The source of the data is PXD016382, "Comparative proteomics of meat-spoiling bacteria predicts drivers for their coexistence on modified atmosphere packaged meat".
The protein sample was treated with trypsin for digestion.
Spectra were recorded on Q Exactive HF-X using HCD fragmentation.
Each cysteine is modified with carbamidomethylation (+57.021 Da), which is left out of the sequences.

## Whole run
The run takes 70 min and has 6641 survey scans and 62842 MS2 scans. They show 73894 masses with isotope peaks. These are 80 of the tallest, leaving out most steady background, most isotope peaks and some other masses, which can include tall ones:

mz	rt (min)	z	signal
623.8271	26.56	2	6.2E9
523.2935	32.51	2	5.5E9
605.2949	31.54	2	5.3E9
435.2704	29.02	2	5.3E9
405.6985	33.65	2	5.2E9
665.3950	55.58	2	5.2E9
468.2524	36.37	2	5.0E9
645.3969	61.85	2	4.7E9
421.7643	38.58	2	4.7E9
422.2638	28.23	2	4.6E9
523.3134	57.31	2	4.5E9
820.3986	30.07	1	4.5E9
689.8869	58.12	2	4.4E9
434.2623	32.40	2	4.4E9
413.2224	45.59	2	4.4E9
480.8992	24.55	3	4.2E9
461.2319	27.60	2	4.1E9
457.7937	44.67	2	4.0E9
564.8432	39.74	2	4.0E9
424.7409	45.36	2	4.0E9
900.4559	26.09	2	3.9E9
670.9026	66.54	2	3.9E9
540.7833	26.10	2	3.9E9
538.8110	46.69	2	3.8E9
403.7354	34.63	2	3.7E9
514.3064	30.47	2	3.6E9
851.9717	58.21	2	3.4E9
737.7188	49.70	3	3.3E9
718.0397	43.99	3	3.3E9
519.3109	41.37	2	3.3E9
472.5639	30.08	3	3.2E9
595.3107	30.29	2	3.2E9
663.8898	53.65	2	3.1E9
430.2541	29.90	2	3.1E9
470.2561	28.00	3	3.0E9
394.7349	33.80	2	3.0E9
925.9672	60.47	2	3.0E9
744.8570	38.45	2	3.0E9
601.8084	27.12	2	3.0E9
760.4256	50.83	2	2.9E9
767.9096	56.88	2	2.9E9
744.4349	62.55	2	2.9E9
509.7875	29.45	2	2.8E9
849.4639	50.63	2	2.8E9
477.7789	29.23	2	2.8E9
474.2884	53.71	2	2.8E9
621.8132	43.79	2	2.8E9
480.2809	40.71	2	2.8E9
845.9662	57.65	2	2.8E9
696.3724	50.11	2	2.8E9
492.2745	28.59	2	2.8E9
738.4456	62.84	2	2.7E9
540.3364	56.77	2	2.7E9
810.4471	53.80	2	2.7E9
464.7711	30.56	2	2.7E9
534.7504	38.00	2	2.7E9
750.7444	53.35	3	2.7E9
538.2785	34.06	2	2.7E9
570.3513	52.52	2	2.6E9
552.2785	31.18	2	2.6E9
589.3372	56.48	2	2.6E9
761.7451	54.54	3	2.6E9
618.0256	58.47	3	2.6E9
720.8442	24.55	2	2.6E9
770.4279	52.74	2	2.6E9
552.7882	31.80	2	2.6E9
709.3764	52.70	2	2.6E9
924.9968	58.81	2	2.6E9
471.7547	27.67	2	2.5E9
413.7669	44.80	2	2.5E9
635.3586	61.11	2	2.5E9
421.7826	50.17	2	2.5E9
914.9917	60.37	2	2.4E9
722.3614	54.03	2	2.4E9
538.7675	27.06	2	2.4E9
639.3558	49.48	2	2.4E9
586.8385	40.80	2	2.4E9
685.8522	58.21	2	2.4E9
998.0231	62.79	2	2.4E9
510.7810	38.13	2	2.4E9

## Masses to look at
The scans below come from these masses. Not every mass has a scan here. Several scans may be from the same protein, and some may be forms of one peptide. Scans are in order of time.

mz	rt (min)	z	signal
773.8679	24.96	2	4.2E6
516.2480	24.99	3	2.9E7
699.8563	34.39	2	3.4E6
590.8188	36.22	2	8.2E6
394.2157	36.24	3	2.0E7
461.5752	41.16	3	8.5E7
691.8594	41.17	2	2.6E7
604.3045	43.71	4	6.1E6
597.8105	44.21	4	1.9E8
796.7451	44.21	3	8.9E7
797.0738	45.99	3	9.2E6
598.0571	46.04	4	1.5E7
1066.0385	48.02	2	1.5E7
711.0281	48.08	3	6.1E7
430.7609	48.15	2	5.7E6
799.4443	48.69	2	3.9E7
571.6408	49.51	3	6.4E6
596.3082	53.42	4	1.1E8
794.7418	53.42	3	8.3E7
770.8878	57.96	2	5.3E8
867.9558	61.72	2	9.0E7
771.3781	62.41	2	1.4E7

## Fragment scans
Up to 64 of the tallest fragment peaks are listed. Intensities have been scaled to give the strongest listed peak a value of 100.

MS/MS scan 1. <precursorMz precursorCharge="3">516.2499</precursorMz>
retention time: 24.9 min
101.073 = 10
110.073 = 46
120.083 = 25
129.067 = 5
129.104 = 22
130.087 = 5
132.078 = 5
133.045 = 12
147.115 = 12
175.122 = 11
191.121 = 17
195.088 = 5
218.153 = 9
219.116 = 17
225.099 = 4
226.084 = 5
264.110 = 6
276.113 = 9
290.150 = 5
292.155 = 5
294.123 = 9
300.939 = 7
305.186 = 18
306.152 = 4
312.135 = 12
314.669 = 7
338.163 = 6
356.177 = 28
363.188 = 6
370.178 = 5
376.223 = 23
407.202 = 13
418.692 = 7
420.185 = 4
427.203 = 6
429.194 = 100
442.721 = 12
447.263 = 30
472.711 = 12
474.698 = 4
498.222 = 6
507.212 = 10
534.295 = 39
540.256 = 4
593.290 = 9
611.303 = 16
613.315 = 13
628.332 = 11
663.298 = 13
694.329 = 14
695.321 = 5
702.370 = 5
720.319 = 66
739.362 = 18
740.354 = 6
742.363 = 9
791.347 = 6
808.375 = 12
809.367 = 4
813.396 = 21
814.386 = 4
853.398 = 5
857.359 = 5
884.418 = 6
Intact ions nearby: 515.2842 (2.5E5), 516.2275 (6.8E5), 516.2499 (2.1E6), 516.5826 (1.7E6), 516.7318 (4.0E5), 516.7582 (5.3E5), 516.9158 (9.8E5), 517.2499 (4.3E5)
Match: AFHPSAQNCSAASAK
Chance of being right: 99%
Runners-up: none found
Protein: Aldehyde-alcohol dehydrogenase (adhE, A0AAW9JXB7)
Fragment annotation:
- imm H, 110.073
- y6, 534.295
- y5, 447.263
- b3, 356.177
- imm F, 120.083
- y4, 376.223
- y1-H2O, 129.104
- y3, 305.186
- b7, 739.362
- b2, 219.116
- a2, 191.121
- b6, 611.303
- y7, 694.329
- y1, 147.115
- y8, 808.375
- imm C(cam), 133.045
- imm Q, 101.073
- b6-H2O, 593.290
- y2, 218.153
- b8-NH3 2+, 418.692
- y8-NH3, 791.347
- b8 2+, 427.203
- b3-H2O, 338.163
- b9-H2O 2+, 498.222
- b8, 853.398
- y1-NH3, 130.087
- b5, 540.256
- b6 2+, 306.152

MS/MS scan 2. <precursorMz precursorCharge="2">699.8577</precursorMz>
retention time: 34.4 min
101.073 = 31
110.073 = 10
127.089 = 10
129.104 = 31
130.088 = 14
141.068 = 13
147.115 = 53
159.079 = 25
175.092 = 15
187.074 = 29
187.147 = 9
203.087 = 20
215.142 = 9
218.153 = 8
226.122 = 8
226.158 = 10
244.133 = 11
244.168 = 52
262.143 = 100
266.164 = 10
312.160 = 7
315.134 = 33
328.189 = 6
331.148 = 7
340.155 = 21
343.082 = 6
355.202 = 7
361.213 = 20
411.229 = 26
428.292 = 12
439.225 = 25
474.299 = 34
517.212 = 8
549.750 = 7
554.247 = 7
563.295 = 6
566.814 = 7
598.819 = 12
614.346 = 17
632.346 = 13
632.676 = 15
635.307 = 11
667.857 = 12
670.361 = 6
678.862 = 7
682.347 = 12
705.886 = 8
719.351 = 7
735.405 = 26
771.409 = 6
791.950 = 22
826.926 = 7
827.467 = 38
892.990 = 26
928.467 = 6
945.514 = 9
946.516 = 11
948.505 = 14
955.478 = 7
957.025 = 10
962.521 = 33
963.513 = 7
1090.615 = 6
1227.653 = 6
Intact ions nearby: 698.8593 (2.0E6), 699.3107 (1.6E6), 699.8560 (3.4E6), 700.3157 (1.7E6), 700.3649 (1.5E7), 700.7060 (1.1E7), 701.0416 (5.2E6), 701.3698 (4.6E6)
Match: AMAGLDQHM[+15.9949]PLAK
Chance of being right: 99%
Runners-up: none found
Protein: Aldehyde-alcohol dehydrogenase (adhE, A0AAW9JXB7)
Fragment annotation:
- y1, 147.115
- y1-H2O, 129.104
- imm Q, 101.073
- b2, 203.087
- a2, 175.092
- y1-NH3, 130.088
- y11 2+, 598.819
- y4, 428.292
- precursor-CH4SO 2+, 667.857
- imm H, 110.073
- y2, 218.153
- y8, 955.478
- y11-CH4SO 2+, 566.814
- b4, 331.148
- y10 2+, 563.295

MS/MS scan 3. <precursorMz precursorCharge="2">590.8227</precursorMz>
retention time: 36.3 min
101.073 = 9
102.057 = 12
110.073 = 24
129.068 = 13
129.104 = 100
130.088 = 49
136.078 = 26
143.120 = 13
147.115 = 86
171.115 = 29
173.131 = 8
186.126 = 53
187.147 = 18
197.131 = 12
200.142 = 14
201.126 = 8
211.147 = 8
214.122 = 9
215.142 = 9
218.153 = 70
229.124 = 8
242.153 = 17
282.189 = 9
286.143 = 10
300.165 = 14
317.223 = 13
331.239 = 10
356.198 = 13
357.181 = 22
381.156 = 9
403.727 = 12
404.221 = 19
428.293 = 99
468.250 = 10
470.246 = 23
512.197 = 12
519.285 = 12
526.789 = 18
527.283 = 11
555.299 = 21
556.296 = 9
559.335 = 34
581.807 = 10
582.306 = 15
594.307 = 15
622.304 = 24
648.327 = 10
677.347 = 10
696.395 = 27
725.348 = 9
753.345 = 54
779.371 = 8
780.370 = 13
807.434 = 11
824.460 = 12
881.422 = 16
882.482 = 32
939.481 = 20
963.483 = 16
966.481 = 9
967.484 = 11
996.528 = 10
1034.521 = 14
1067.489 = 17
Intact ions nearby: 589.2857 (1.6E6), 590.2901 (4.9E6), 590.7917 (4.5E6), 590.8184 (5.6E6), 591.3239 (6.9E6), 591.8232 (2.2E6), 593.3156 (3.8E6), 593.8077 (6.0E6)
Relative to scan 2, the neutral mass is about 218.07 Da lighter. Recurring here: that scan's y1, y2 and y4.
Match: AGLDQHMPLAK
Chance of being right: 99%
Runners-up: none found
Protein: Aldehyde-alcohol dehydrogenase (adhE, A0AAW9JXB7)
Fragment annotation:
- y1-H2O, 129.104
- y4, 428.293
- y1, 147.115
- y2, 218.153
- b7, 753.345
- y1-NH3, 130.088
- y5, 559.335
- internal GL, 171.115
- y6, 696.395
- b6, 622.304
- imm H, 110.073
- y8 2+, 470.246
- b4, 357.181
- y10 2+, 555.299
- y8, 939.481
- y7-NH3 2+, 404.221
- y9 2+, 526.789
- b3, 242.153
- b9, 963.483
- precursor-NH3 2+, 582.306
- a6, 594.307
- y2-H2O, 200.142
- b10, 1034.521
- internal GL-CO, 143.120
- b2, 129.068
- y7, 824.460
- internal DQHM, 512.197
- y7-NH3, 807.434
- internal GLD, 286.143
- y3, 331.239
- a7, 725.348
- internal DQH, 381.156
- a2, 101.073
- y2-NH3, 201.126
- internal PL, 211.147
- internal LD, 229.124

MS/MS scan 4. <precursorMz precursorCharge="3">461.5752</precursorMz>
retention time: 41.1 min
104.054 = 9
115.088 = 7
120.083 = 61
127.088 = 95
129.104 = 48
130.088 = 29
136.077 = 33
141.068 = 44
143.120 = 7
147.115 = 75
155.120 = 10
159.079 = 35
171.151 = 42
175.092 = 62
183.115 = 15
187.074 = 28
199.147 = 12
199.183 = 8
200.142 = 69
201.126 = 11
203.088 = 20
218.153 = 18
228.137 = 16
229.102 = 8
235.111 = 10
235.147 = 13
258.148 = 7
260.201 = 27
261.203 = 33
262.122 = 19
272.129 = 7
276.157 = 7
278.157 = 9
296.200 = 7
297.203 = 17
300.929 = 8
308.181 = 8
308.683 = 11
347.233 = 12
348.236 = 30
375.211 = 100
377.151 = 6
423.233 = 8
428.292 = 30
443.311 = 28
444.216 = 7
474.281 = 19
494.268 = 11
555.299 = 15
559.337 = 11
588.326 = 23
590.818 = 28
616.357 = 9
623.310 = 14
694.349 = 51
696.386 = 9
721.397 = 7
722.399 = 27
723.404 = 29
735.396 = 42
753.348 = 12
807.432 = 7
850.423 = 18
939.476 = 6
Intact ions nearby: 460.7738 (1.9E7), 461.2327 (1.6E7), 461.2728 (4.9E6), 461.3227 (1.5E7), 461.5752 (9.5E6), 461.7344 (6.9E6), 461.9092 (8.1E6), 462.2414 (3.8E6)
Compared with scan 2, the neutral mass is about 16.00 Da lighter. Recurring here: that scan's b2, y1, y2 and y4. Shifted by that mass, divided by the ion's charge: scan 2's y8 to 939.476, y10 2+ to 555.299, y11 2+ to 590.818.
Match: AMAGLDQHMPLAK
Chance of being right: 99%
Runners-up: none found
Protein: Aldehyde-alcohol dehydrogenase (adhE, A0AAW9JXB7)
Fragment annotation:
- y1, 147.115
- y2-H2O, 200.142
- a2, 175.092
- y1-H2O, 129.104
- y4, 428.292
- y1-NH3, 130.088
- y11 2+, 590.818
- b2, 203.088
- y2, 218.153
- y10 2+, 555.299
- y2-NH3, 201.126
- y5, 559.337
- imm M, 104.054
- y7-NH3, 807.432
- y8, 939.476

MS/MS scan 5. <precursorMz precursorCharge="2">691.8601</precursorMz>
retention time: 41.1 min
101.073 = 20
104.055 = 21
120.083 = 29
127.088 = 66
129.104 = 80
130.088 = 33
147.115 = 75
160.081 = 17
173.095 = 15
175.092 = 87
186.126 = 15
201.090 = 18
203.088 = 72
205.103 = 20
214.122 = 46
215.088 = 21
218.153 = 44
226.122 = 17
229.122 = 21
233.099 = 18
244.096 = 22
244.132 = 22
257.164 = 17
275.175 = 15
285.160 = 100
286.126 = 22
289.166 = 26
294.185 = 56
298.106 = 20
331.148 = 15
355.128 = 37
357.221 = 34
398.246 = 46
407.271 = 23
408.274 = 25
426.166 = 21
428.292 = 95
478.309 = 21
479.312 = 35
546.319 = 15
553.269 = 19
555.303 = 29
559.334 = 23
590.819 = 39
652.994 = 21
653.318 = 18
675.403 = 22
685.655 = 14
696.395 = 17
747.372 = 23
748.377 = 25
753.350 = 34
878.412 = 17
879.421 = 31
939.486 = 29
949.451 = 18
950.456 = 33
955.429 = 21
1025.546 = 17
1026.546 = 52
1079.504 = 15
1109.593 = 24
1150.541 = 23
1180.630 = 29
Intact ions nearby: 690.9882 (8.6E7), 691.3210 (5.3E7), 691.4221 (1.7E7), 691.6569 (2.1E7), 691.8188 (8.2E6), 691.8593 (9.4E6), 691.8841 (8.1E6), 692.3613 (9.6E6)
The same neutral mass as scan 4, in a different charge state and at about the same time. Shared peaks include that scan's b2, y1, y2, y4, y5, y8, y10 2+ and y11 2+.
Match: AMAGLDQHMPLAK
Chance of being right: 99%
Runners-up: none found
Protein: Aldehyde-alcohol dehydrogenase (adhE, A0AAW9JXB7)
Fragment annotation:
- y4, 428.292
- a2, 175.092
- y1-H2O, 129.104
- y1, 147.115
- b2, 203.088
- y2, 218.153
- y11 2+, 590.819
- y1-NH3, 130.088
- y10 2+, 555.303
- y11, 1180.630
- y8, 939.486
- y10, 1109.593
- y5, 559.334
- imm M, 104.055
- b9, 955.429
- imm Q, 101.073
- y6, 696.395
- b4, 331.148

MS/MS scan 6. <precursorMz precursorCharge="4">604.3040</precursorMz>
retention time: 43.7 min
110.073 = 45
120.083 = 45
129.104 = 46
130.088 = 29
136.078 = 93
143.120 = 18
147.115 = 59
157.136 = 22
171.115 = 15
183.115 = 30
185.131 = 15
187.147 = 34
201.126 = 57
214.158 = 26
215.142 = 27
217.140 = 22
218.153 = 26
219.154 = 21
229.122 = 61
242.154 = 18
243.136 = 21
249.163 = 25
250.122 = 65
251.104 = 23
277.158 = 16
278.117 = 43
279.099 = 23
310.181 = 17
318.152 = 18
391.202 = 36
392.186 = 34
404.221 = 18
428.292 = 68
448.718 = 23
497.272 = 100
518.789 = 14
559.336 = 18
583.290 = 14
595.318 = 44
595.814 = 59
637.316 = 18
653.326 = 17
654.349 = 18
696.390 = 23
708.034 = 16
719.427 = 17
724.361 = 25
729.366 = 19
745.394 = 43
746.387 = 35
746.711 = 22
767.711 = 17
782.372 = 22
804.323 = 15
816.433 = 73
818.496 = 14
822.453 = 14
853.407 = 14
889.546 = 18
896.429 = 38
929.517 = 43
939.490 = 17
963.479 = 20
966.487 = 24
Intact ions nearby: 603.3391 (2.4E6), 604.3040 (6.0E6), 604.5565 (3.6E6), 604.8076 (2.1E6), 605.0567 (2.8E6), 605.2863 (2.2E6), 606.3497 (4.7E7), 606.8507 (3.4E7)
Relative to scan 2, this peptide measures about 1015.49 Da heavier. Recurring here: scan 2's y1, y2 and y4.
Match: IDYIVHQM[+15.9949]AM[+15.9949]AGLDQHMPLAK
Chance of being right: 99%
Runners-up: none found
Protein: Aldehyde-alcohol dehydrogenase (adhE, A0AAW9JXB7)
Fragment annotation:
- imm Y, 136.078
- y4, 428.292
- b2, 229.122
- y1, 147.115
- a2, 201.126
- y1-H2O, 129.104
- imm H, 110.073
- b3, 392.186
- y1-NH3, 130.088
- y2, 218.153
- y6, 696.390
- y19 3+, 729.366
- y5, 559.336
- y7-NH3 2+, 404.221
- internal AGL, 242.154
- y17 3+, 637.316
- y8, 939.490
- y20 3+, 767.711

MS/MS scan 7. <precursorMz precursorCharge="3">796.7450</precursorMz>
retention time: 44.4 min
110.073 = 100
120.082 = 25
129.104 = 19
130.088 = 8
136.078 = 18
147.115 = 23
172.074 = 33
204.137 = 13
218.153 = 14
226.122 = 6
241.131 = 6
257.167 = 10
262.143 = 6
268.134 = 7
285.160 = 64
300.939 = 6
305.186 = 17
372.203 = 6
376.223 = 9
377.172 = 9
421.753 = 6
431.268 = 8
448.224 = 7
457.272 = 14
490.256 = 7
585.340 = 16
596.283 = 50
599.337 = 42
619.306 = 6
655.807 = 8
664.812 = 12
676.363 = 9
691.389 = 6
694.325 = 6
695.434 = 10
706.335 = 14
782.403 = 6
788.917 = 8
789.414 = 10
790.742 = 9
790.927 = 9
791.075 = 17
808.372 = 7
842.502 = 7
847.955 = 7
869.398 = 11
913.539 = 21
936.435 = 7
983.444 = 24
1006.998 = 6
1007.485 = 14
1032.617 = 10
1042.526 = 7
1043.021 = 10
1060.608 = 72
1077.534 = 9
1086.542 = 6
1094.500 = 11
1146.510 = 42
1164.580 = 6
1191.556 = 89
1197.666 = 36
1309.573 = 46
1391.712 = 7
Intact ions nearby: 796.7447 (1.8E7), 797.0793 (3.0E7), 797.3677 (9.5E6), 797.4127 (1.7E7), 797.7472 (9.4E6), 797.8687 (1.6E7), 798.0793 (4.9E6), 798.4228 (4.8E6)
Against scan 1, the neutral mass is about 841.49 Da heavier. The peaks in common include that scan's y1, y2, y3, y4, y7 and y8. Moved by the same mass, divided by the ion's charge: scan 1's b2 to 1060.608 (b9 here), b3 to 1197.666 (b10 here), b8 2+ to 847.955 (b15 2+ here).
Match: TRNPIIFAFHPSAQNCSAASAK
Chance of being right: 99%
Runners-up: none found
Protein: Aldehyde-alcohol dehydrogenase (adhE, A0AAW9JXB7)
Fragment annotation:
- imm H, 110.073
- y12, 1191.556
- b9, 1060.608
- y12 2+, 596.283
- b10 2+, 599.337
- b10, 1197.666
- imm F, 120.082
- y1, 147.115
- b8, 913.539
- y1-H2O, 129.104
- y3, 305.186
- precursor-NH3 3+, 791.075
- y2, 218.153
- b8 2+, 457.272
- y13 2+, 664.812
- y11, 1094.500
- a9, 1032.617
- b19 2+ 13C, 1043.021
- b6, 695.434
- precursor-H2O 3+, 790.742
- y4, 376.223
- b14 2+, 790.927
- b20-NH3 2+, 1077.534
- y1-NH3, 130.088
- y13-H2O 2+, 655.807
- y8, 808.372
- b7, 842.502
- b19 2+, 1042.526
- y9, 936.435
- b15 2+, 847.955
- b3, 372.203
- b18 2+, 1006.998
- b12 2+, 691.389
- y7, 694.325
- b2-NH3, 241.131
- b7 2+, 421.753

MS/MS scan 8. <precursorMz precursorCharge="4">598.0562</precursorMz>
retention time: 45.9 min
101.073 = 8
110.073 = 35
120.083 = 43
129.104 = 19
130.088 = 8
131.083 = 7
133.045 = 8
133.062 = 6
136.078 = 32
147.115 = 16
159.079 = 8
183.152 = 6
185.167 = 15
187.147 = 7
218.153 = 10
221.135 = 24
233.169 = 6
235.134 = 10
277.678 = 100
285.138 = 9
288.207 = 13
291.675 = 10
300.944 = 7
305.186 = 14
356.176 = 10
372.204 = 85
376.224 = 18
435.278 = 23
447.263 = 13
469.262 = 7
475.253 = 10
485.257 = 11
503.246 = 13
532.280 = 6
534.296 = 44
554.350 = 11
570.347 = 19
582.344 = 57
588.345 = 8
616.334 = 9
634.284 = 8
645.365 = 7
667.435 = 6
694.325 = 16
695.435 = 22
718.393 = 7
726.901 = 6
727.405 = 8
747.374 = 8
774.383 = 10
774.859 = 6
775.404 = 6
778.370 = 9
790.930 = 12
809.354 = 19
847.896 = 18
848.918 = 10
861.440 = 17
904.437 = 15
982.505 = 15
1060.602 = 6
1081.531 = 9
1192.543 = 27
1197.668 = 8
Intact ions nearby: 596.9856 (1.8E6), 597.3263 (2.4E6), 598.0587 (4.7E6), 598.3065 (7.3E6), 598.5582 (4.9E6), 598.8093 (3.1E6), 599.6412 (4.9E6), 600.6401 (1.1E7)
Compared with scan 7, this peptide measures about 0.98 Da heavier. The peaks in common include that scan's b9, b10, b14 2+, y1, y2, y3, y4 and y7. Moved by the same mass: that scan's y8 to 809.354, y12 to 1192.543.
Match: TRNPIIFAFHPSAQN[+0.9840]CSAASAK
Chance of being right: 99%
Runners-up: none found
Protein: Aldehyde-alcohol dehydrogenase (adhE, A0AAW9JXB7)
Fragment annotation:
- b3, 372.204
- b5, 582.344
- y6, 534.296
- imm F, 120.083
- imm H, 110.073
- y12, 1192.543
- b6, 695.435
- y1-H2O, 129.104
- y8, 809.354
- y16 2+, 847.896
- y4, 376.224
- y1, 147.115
- y7, 694.325
- y17 2+, 904.437
- y3, 305.186
- internal FAFH, 503.246
- y5, 447.263
- b14 2+, 790.930
- a5, 554.350
- internal AFH, 356.176
- y2, 218.153
- b4 2+, 235.134
- b5 2+, 291.675
- internal FH, 285.138
- internal SA, 159.079
- b10, 1197.668
- imm C(cam), 133.045
- y1-NH3, 130.088
- imm Q, 101.073
- b13 2+ 13C, 727.405
- b4, 469.262
- b13-NH3 2+, 718.393
- internal SA-CO, 131.083
- b13 2+, 726.901
- a6, 667.435
- b9, 1060.602

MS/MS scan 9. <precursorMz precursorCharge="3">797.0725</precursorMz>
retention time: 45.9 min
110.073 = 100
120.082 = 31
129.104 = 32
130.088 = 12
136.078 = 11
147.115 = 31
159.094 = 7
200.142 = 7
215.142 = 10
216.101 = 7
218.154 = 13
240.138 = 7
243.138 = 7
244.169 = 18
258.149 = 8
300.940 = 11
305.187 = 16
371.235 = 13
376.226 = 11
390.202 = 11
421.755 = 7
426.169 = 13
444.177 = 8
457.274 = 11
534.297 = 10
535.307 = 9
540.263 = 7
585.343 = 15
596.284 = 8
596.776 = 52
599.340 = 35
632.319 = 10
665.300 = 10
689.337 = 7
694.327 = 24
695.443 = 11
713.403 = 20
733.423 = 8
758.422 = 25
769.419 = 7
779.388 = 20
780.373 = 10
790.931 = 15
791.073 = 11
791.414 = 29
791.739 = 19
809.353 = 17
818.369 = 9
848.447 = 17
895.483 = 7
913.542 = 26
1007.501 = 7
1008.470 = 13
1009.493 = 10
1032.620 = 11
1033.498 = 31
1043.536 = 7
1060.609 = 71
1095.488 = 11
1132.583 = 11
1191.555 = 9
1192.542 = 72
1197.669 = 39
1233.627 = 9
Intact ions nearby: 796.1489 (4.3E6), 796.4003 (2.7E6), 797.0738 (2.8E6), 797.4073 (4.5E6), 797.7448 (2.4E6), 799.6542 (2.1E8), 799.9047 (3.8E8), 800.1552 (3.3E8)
The same neutral mass as scan 8, at another charge and at about the same time. Shared peaks include scan 8's y1, y2, y3, y4, y6, y7, y8 and y12.
Match: TRNPIIFAFHPSAQN[+0.9840]CSAASAK
Chance of being right: 99%
Runners-up: none found
Protein: Aldehyde-alcohol dehydrogenase (adhE, A0AAW9JXB7)
Fragment annotation:
- imm H, 110.073
- y12, 1192.542
- b9, 1060.609
- y12 2+, 596.776
- b10, 1197.669
- b10 2+, 599.340
- y1-H2O, 129.104
- imm F, 120.082
- y1, 147.115
- precursor-H2O 3+ 13C, 791.414
- b8, 913.542
- y7, 694.327
- b15 2+, 848.447
- y8, 809.353
- y3, 305.187
- b14 2+, 790.931
- y2, 218.154
- y10, 1008.470
- y1-NH3, 130.088
- precursor-H2O 3+, 791.073
- b8 2+, 457.274
- a9, 1032.620
- y11, 1095.488
- y4, 376.226
- y13 2+, 665.300
- y6, 534.297
- b7 2+, 421.755
- b18 2+, 1007.501
- y2-H2O, 200.142

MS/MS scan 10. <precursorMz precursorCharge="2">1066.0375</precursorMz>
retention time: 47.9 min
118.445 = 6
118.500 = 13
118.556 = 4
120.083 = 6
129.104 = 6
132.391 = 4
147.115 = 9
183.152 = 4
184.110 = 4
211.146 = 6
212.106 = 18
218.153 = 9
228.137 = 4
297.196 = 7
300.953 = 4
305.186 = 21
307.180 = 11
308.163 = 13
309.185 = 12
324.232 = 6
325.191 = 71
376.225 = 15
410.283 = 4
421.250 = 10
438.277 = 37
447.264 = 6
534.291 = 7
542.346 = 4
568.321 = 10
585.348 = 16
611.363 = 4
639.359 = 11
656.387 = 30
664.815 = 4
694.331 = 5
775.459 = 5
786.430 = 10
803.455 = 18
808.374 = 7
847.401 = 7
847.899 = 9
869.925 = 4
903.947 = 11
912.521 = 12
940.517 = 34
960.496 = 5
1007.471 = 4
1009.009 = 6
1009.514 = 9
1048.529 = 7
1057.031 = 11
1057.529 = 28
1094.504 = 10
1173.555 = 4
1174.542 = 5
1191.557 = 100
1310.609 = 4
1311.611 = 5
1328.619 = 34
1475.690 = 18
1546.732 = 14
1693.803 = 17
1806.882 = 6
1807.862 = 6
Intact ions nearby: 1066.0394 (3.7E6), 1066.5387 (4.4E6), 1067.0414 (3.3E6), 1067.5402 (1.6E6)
Against scan 7, this peptide measures about 257.15 Da lighter. Recurring here: that scan's y2, y3, y4, y7, y8, y11, y12 and y13 2+. Moved by the same mass: scan 7's b6 to 438.277 (b4 here), b7 to 585.348 (b5 here), b8 to 656.387 (b6 here), b9 to 803.455 (b7 here), b10 to 940.517 (b8 here).
Match: NPIIFAFHPSAQNCSAASAK
Chance of being right: 99%
Runners-up: none found
Protein: Aldehyde-alcohol dehydrogenase (adhE, A0AAW9JXB7)
Fragment annotation:
- y12, 1191.557
- b3, 325.191
- b4, 438.277
- y13, 1328.619
- b8, 940.517
- b6, 656.387
- precursor-NH3 2+, 1057.529
- y3, 305.186
- b7, 803.455
- y14, 1475.690
- b2, 212.106
- y16, 1693.803
- b5, 585.348
- y4, 376.225
- y15, 1546.732
- b3-NH3, 308.163
- a8, 912.521
- b6-NH3, 639.359
- y17 2+, 903.947
- precursor-H2O 2+, 1057.031
- b3-H2O, 307.180
- b5-NH3, 568.321
- b7-NH3, 786.430
- b4-NH3, 421.250
- y11, 1094.504
- y2, 218.153
- y1, 147.115
- y16 2+ 13C, 847.899
- y19 2+ 13C, 1009.514
- y16 2+, 847.401
- y6, 534.291
- y8, 808.374
- a3, 297.196
- y1-H2O, 129.104
- y19 2+, 1009.009
- y5, 447.264
- imm F, 120.083
- internal PII, 324.232
- y17, 1806.882
- internal PI, 211.146
- a7, 775.459
- y13-H2O 13C, 1311.611
- y12-NH3, 1174.542
- y7, 694.331
- y18 2+, 960.496
- a4, 410.283
- y13-H2O, 1310.609
- y12-H2O, 1173.555
- internal PI-CO, 183.152
- y10, 1007.471
- a2, 184.110
- y13 2+, 664.815

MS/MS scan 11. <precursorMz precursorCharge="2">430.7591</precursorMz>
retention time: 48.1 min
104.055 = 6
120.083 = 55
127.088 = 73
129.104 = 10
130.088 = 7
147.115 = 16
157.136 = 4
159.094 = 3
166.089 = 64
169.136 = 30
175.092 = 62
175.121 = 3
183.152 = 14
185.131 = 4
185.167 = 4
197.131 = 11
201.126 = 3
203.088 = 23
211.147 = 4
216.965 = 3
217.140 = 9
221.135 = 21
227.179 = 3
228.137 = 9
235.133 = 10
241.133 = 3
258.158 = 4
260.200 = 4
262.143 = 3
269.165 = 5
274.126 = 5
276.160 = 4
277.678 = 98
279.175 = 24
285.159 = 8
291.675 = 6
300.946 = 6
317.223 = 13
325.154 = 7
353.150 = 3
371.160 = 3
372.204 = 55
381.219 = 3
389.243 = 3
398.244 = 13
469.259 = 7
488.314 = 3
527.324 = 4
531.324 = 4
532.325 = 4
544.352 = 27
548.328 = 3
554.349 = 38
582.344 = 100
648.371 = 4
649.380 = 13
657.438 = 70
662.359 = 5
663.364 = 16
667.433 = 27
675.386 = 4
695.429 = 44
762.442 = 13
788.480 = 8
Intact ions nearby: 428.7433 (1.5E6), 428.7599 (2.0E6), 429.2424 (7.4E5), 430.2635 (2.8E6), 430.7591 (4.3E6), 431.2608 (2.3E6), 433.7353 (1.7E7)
Relative to scan 8, this peptide measures about 1528.69 Da lighter. Shared peaks include that scan's b3, b4, b4 2+, b5, b5 2+ and b6.
Match: TRNPIIF
Chance of being right: 90%
Runners-up: none found
Protein: Aldehyde-alcohol dehydrogenase (adhE, A0AAW9JXB7)
Fragment annotation:
- b5, 582.344
- y1, 166.089
- b3, 372.204
- imm F, 120.083
- b6, 695.429
- a5, 554.349
- a6, 667.433
- y2, 279.175
- b4 2+, 235.133
- b4, 469.259
- b5 2+, 291.675
- b2, 258.158
- b2-NH3, 241.133

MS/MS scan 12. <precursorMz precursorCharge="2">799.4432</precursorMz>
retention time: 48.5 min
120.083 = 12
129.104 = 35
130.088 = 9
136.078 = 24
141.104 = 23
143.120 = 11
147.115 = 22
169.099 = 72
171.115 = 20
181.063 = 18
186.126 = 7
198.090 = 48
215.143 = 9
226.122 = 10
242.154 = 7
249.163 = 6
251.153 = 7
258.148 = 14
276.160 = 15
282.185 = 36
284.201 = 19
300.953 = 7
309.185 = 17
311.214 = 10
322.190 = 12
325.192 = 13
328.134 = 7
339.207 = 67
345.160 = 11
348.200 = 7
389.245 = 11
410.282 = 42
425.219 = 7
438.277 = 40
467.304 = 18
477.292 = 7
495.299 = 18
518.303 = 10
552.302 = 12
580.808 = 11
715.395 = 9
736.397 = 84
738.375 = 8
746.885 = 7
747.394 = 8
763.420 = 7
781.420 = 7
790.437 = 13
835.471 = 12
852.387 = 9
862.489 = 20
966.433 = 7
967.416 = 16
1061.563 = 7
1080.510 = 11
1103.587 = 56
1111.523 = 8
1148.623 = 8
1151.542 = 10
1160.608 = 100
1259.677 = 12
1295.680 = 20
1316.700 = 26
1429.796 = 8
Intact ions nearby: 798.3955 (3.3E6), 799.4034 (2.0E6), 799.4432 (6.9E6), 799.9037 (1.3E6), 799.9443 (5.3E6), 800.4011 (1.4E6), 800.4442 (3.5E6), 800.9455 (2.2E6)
Match: PALGVGPGNVPSYIEK
Chance of being right: 99%
Runners-up: none found
Protein: Aldehyde-alcohol dehydrogenase (adhE, A0AAW9JXB7)
Fragment annotation:
- y11, 1160.608
- y6, 736.397
- b2, 169.099
- b4, 339.207
- y10, 1103.587
- a5, 410.282
- b5, 438.277
- b3, 282.185
- y1-H2O, 129.104
- y13, 1316.700
- imm Y, 136.078
- a2, 141.104
- y1, 147.115
- b10, 862.489
- internal LG, 171.115
- a6, 467.304
- b6, 495.299
- y2, 276.160
- y2-H2O, 258.148
- precursor-H2O 2+, 790.437
- y12, 1259.677
- y7, 835.471
- y3, 389.245
- internal LG-CO, 143.120
- y11 2+, 580.808
- a4, 311.214
- y1-NH3, 130.088
- y14 2+, 715.395
- y14, 1429.796
- internal ALG, 242.154
- b9, 763.420
- b6-H2O, 477.292

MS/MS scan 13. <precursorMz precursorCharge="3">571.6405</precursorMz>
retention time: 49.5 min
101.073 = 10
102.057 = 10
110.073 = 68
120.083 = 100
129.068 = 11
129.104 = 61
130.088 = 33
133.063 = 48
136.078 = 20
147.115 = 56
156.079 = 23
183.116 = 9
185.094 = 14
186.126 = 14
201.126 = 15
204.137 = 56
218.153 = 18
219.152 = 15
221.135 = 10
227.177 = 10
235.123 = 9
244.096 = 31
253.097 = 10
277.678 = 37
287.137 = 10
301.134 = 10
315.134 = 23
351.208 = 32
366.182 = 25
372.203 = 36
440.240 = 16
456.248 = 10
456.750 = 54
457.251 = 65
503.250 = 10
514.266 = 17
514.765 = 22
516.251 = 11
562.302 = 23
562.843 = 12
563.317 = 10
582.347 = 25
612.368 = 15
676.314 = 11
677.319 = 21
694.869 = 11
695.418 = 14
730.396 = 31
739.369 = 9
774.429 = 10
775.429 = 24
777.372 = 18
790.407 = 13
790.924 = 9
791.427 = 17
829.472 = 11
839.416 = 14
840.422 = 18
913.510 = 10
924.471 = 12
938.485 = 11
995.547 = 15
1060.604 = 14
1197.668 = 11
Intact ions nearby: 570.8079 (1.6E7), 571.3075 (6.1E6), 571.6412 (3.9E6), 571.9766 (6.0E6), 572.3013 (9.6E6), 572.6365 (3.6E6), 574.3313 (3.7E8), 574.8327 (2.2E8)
Relative to scan 7, the neutral mass is about 675.31 Da lighter. Recurring here: that scan's b3, b6, b9, b10 and b14 2+. Moved by the same mass: that scan's y8 to 133.063 (y1 here), y12 to 516.251 (y5 here).
Match: TRNPIIFAFHPSAQN
Chance of being right: 99%
Runners-up: none found
Protein: Aldehyde-alcohol dehydrogenase (adhE, A0AAW9JXB7)
Fragment annotation:
- imm F, 120.083
- imm H, 110.073
- y1, 133.063
- b3, 372.203
- y2-NH3, 244.096
- b5, 582.347
- y3-NH3, 315.134
- b14 2+ 13C, 791.427
- b9, 1060.604
- b6, 695.418
- b10, 1197.668
- y5, 516.251
- internal SAQ, 287.137
- imm Q, 101.073
- internal FAFH, 503.250
- b8, 913.510
- b14 2+, 790.924

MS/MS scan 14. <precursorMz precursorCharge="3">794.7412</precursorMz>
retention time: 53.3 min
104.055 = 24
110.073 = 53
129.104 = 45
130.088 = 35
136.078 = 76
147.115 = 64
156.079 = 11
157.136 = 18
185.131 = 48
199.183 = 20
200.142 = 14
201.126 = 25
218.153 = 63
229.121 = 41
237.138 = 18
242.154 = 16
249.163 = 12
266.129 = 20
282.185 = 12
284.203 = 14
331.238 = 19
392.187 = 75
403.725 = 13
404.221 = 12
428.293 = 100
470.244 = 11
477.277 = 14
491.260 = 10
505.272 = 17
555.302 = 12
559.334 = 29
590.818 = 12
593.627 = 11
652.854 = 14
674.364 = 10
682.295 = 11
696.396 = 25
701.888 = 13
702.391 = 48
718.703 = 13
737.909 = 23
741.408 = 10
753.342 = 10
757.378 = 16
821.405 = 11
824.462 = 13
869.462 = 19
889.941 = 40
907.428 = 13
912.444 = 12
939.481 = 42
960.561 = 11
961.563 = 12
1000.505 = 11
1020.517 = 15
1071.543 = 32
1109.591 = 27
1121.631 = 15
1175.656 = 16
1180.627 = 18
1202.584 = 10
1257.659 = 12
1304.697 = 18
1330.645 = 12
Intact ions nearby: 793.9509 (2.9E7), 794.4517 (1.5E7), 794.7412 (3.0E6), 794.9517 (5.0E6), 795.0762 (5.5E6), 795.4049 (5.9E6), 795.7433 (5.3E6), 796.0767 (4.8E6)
Compared with scan 6, this peptide measures about 31.99 Da lighter. Shared peaks include scan 6's b2, b3, y1, y2, y4, y5, y6 and y8. Shifted by that mass, divided by the ion's charge: scan 6's y19 3+ to 718.703.
Match: IDYIVHQMAMAGLDQHMPLAK
Chance of being right: 99%
Runners-up: none found
Protein: Aldehyde-alcohol dehydrogenase (adhE, A0AAW9JXB7)
Fragment annotation:
- y4, 428.293
- imm Y, 136.078
- b3, 392.187
- y1, 147.115
- y2, 218.153
- imm H, 110.073
- internal LA, 185.131
- y1-H2O, 129.104
- y8, 939.481
- b2, 229.121
- y16 2+, 889.941
- y1-NH3, 130.088
- b9, 1071.543
- y5, 559.334
- y10, 1109.591
- y6, 696.396
- a2, 201.126
- imm M, 104.055
- internal HQ, 266.129
- y3, 331.238
- b7, 869.462
- internal LA-CO, 157.136
- y11, 1180.627
- internal VH, 237.138
- b4, 505.272
- y14 2+, 757.378
- internal AGL, 242.154
- a4, 477.277
- y2-H2O, 200.142
- y19 3+, 718.703
- y7, 824.462
- b16 2+, 912.444
- internal PLA, 282.185
- y11 2+, 590.818
- y10 2+, 555.302
- b12, 1330.645
- y7-NH3 2+, 404.221
- y8 2+, 470.244
- b8, 1000.505
- y15 2+, 821.405
- internal DYIV, 491.260
- b10, 1202.584
- b6, 741.408

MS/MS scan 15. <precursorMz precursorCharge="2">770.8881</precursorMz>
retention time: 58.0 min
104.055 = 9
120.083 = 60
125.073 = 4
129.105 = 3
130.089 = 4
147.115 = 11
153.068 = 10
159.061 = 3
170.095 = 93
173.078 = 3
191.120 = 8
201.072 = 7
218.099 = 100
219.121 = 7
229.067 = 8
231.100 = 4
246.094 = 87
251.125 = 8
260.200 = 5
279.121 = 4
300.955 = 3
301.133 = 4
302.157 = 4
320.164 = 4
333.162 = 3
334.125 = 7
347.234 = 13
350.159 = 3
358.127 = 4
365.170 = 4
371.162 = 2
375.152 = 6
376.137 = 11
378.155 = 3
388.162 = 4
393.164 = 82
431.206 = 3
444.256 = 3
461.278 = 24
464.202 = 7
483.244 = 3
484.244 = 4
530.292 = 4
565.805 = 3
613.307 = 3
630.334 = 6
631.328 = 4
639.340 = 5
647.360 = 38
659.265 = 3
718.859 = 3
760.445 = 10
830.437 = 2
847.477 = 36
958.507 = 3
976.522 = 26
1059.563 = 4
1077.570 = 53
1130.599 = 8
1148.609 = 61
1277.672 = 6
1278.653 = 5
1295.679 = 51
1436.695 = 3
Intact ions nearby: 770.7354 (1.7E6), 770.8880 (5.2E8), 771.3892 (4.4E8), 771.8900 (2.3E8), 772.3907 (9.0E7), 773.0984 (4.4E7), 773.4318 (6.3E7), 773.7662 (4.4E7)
Match: NMFATESIWNSIK
Chance of being right: 99%
Runners-up: none found
Protein: Aldehyde-alcohol dehydrogenase (adhE, A0AAW9JXB7)
Fragment annotation:
- a2, 218.099
- b2, 246.094
- b3, 393.164
- y10, 1148.609
- imm F, 120.083
- y9, 1077.570
- y11, 1295.679
- y5, 647.360
- y7, 847.477
- y8, 976.522
- y4, 461.278
- y3, 347.234
- b3-NH3, 376.137
- y1, 147.115
- y6, 760.445
- imm M, 104.055
- b2-NH3, 229.067
- internal MF-CO, 251.125
- y10-H2O, 1130.599
- b4, 464.202
- b3-H2O, 375.152
- y5-NH3, 630.334
- y11-H2O, 1277.672
- y2, 260.200
- y11-NH3, 1278.653
- y11-H2O 2+, 639.340
- internal WN, 301.133
- y9-H2O, 1059.563
- y1-NH3, 130.089
- internal MF, 279.121
- internal FAT, 320.164
- internal TE, 231.100
- a3, 365.170
- internal MFA, 350.159
- y10-H2O 2+, 565.805
- y1-H2O, 129.105
- y8-H2O, 958.507
- y4-NH3, 444.256

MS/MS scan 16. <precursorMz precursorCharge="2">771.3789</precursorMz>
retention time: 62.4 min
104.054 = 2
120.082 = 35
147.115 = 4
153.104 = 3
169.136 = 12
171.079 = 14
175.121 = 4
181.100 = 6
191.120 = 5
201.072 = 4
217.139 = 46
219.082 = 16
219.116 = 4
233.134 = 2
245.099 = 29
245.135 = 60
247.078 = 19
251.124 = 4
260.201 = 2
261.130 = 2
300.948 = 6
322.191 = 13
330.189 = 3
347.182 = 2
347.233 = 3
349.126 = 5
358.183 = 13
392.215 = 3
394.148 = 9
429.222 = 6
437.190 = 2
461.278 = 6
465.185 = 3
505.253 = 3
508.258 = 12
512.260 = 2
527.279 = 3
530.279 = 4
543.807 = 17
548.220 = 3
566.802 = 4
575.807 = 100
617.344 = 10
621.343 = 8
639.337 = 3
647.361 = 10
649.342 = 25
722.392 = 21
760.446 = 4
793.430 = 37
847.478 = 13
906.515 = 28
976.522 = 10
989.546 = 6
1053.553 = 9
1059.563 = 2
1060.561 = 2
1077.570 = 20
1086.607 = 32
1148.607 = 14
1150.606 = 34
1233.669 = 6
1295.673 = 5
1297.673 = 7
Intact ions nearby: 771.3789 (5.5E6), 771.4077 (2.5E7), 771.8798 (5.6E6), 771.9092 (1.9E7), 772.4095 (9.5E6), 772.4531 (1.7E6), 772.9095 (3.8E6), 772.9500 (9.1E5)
Relative to scan 15, the neutral mass is about 0.98 Da heavier. Shared peaks include scan 15's y4, y5, y6, y7, y8, y9, y10 and y11. Shifted by that mass: scan 15's b2 to 247.078, b3 to 394.148, b4 to 465.185.
Match: N[+0.9840]MFATESIWNSIK
Chance of being right: 99%
Runners-up: none found
Protein: Aldehyde-alcohol dehydrogenase (adhE, A0AAW9JXB7)
Fragment annotation:
- imm F, 120.082
- y9, 1077.570
- b2, 247.078
- a2, 219.082
- y10, 1148.607
- y7, 847.478
- y8, 976.522
- y5, 647.361
- b3, 394.148
- y4, 461.278
- y11, 1295.673
- y1, 147.115
- y9-H2O 2+, 530.279
- y6, 760.446
- y3, 347.233
- b4, 465.185
- b5-H2O, 548.220
- y11-H2O 2+, 639.337
- y2, 260.201
- imm M, 104.054
- y9-H2O 13C, 1060.561
- a4, 437.190
- y9-H2O, 1059.563

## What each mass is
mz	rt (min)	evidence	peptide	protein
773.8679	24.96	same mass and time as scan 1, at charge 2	AFHPSAQNCSAASAK	adhE
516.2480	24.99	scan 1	AFHPSAQNCSAASAK	adhE
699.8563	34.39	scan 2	AMAGLDQHM[+15.9949]PLAK	adhE
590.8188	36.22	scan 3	AGLDQHMPLAK	adhE
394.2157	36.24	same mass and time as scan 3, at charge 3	AGLDQHMPLAK	adhE
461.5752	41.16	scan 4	AMAGLDQHMPLAK	adhE
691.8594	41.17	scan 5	AMAGLDQHMPLAK	adhE
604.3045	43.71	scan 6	IDYIVHQM[+15.9949]AM[+15.9949]AGLDQHMPLAK	adhE
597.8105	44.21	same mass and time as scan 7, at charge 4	TRNPIIFAFHPSAQNCSAASAK	adhE
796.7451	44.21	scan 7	TRNPIIFAFHPSAQNCSAASAK	adhE
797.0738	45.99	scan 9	TRNPIIFAFHPSAQN[+0.9840]CSAASAK	adhE
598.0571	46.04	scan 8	TRNPIIFAFHPSAQN[+0.9840]CSAASAK	adhE
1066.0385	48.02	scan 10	NPIIFAFHPSAQNCSAASAK	adhE
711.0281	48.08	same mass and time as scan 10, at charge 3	NPIIFAFHPSAQNCSAASAK	adhE
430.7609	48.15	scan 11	TRNPIIF	adhE
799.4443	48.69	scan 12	PALGVGPGNVPSYIEK	adhE
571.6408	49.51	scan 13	TRNPIIFAFHPSAQN	adhE
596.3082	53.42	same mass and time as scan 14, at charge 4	IDYIVHQMAMAGLDQHMPLAK	adhE
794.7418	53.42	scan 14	IDYIVHQMAMAGLDQHMPLAK	adhE
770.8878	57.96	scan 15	NMFATESIWNSIK	adhE
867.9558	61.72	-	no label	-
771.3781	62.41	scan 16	N[+0.9840]MFATESIWNSIK	adhE

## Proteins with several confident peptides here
- Scans 1, 2, 3, 4, 5, 6, 7, 8, 9, 10, 11, 12, 13, 14, 15 and 16: 10 peptides of Aldehyde-alcohol dehydrogenase (adhE, A0AAW9JXB7). These scans cover residues 44-64, 82-94, 143-164 and 221-236 of its 869 residues.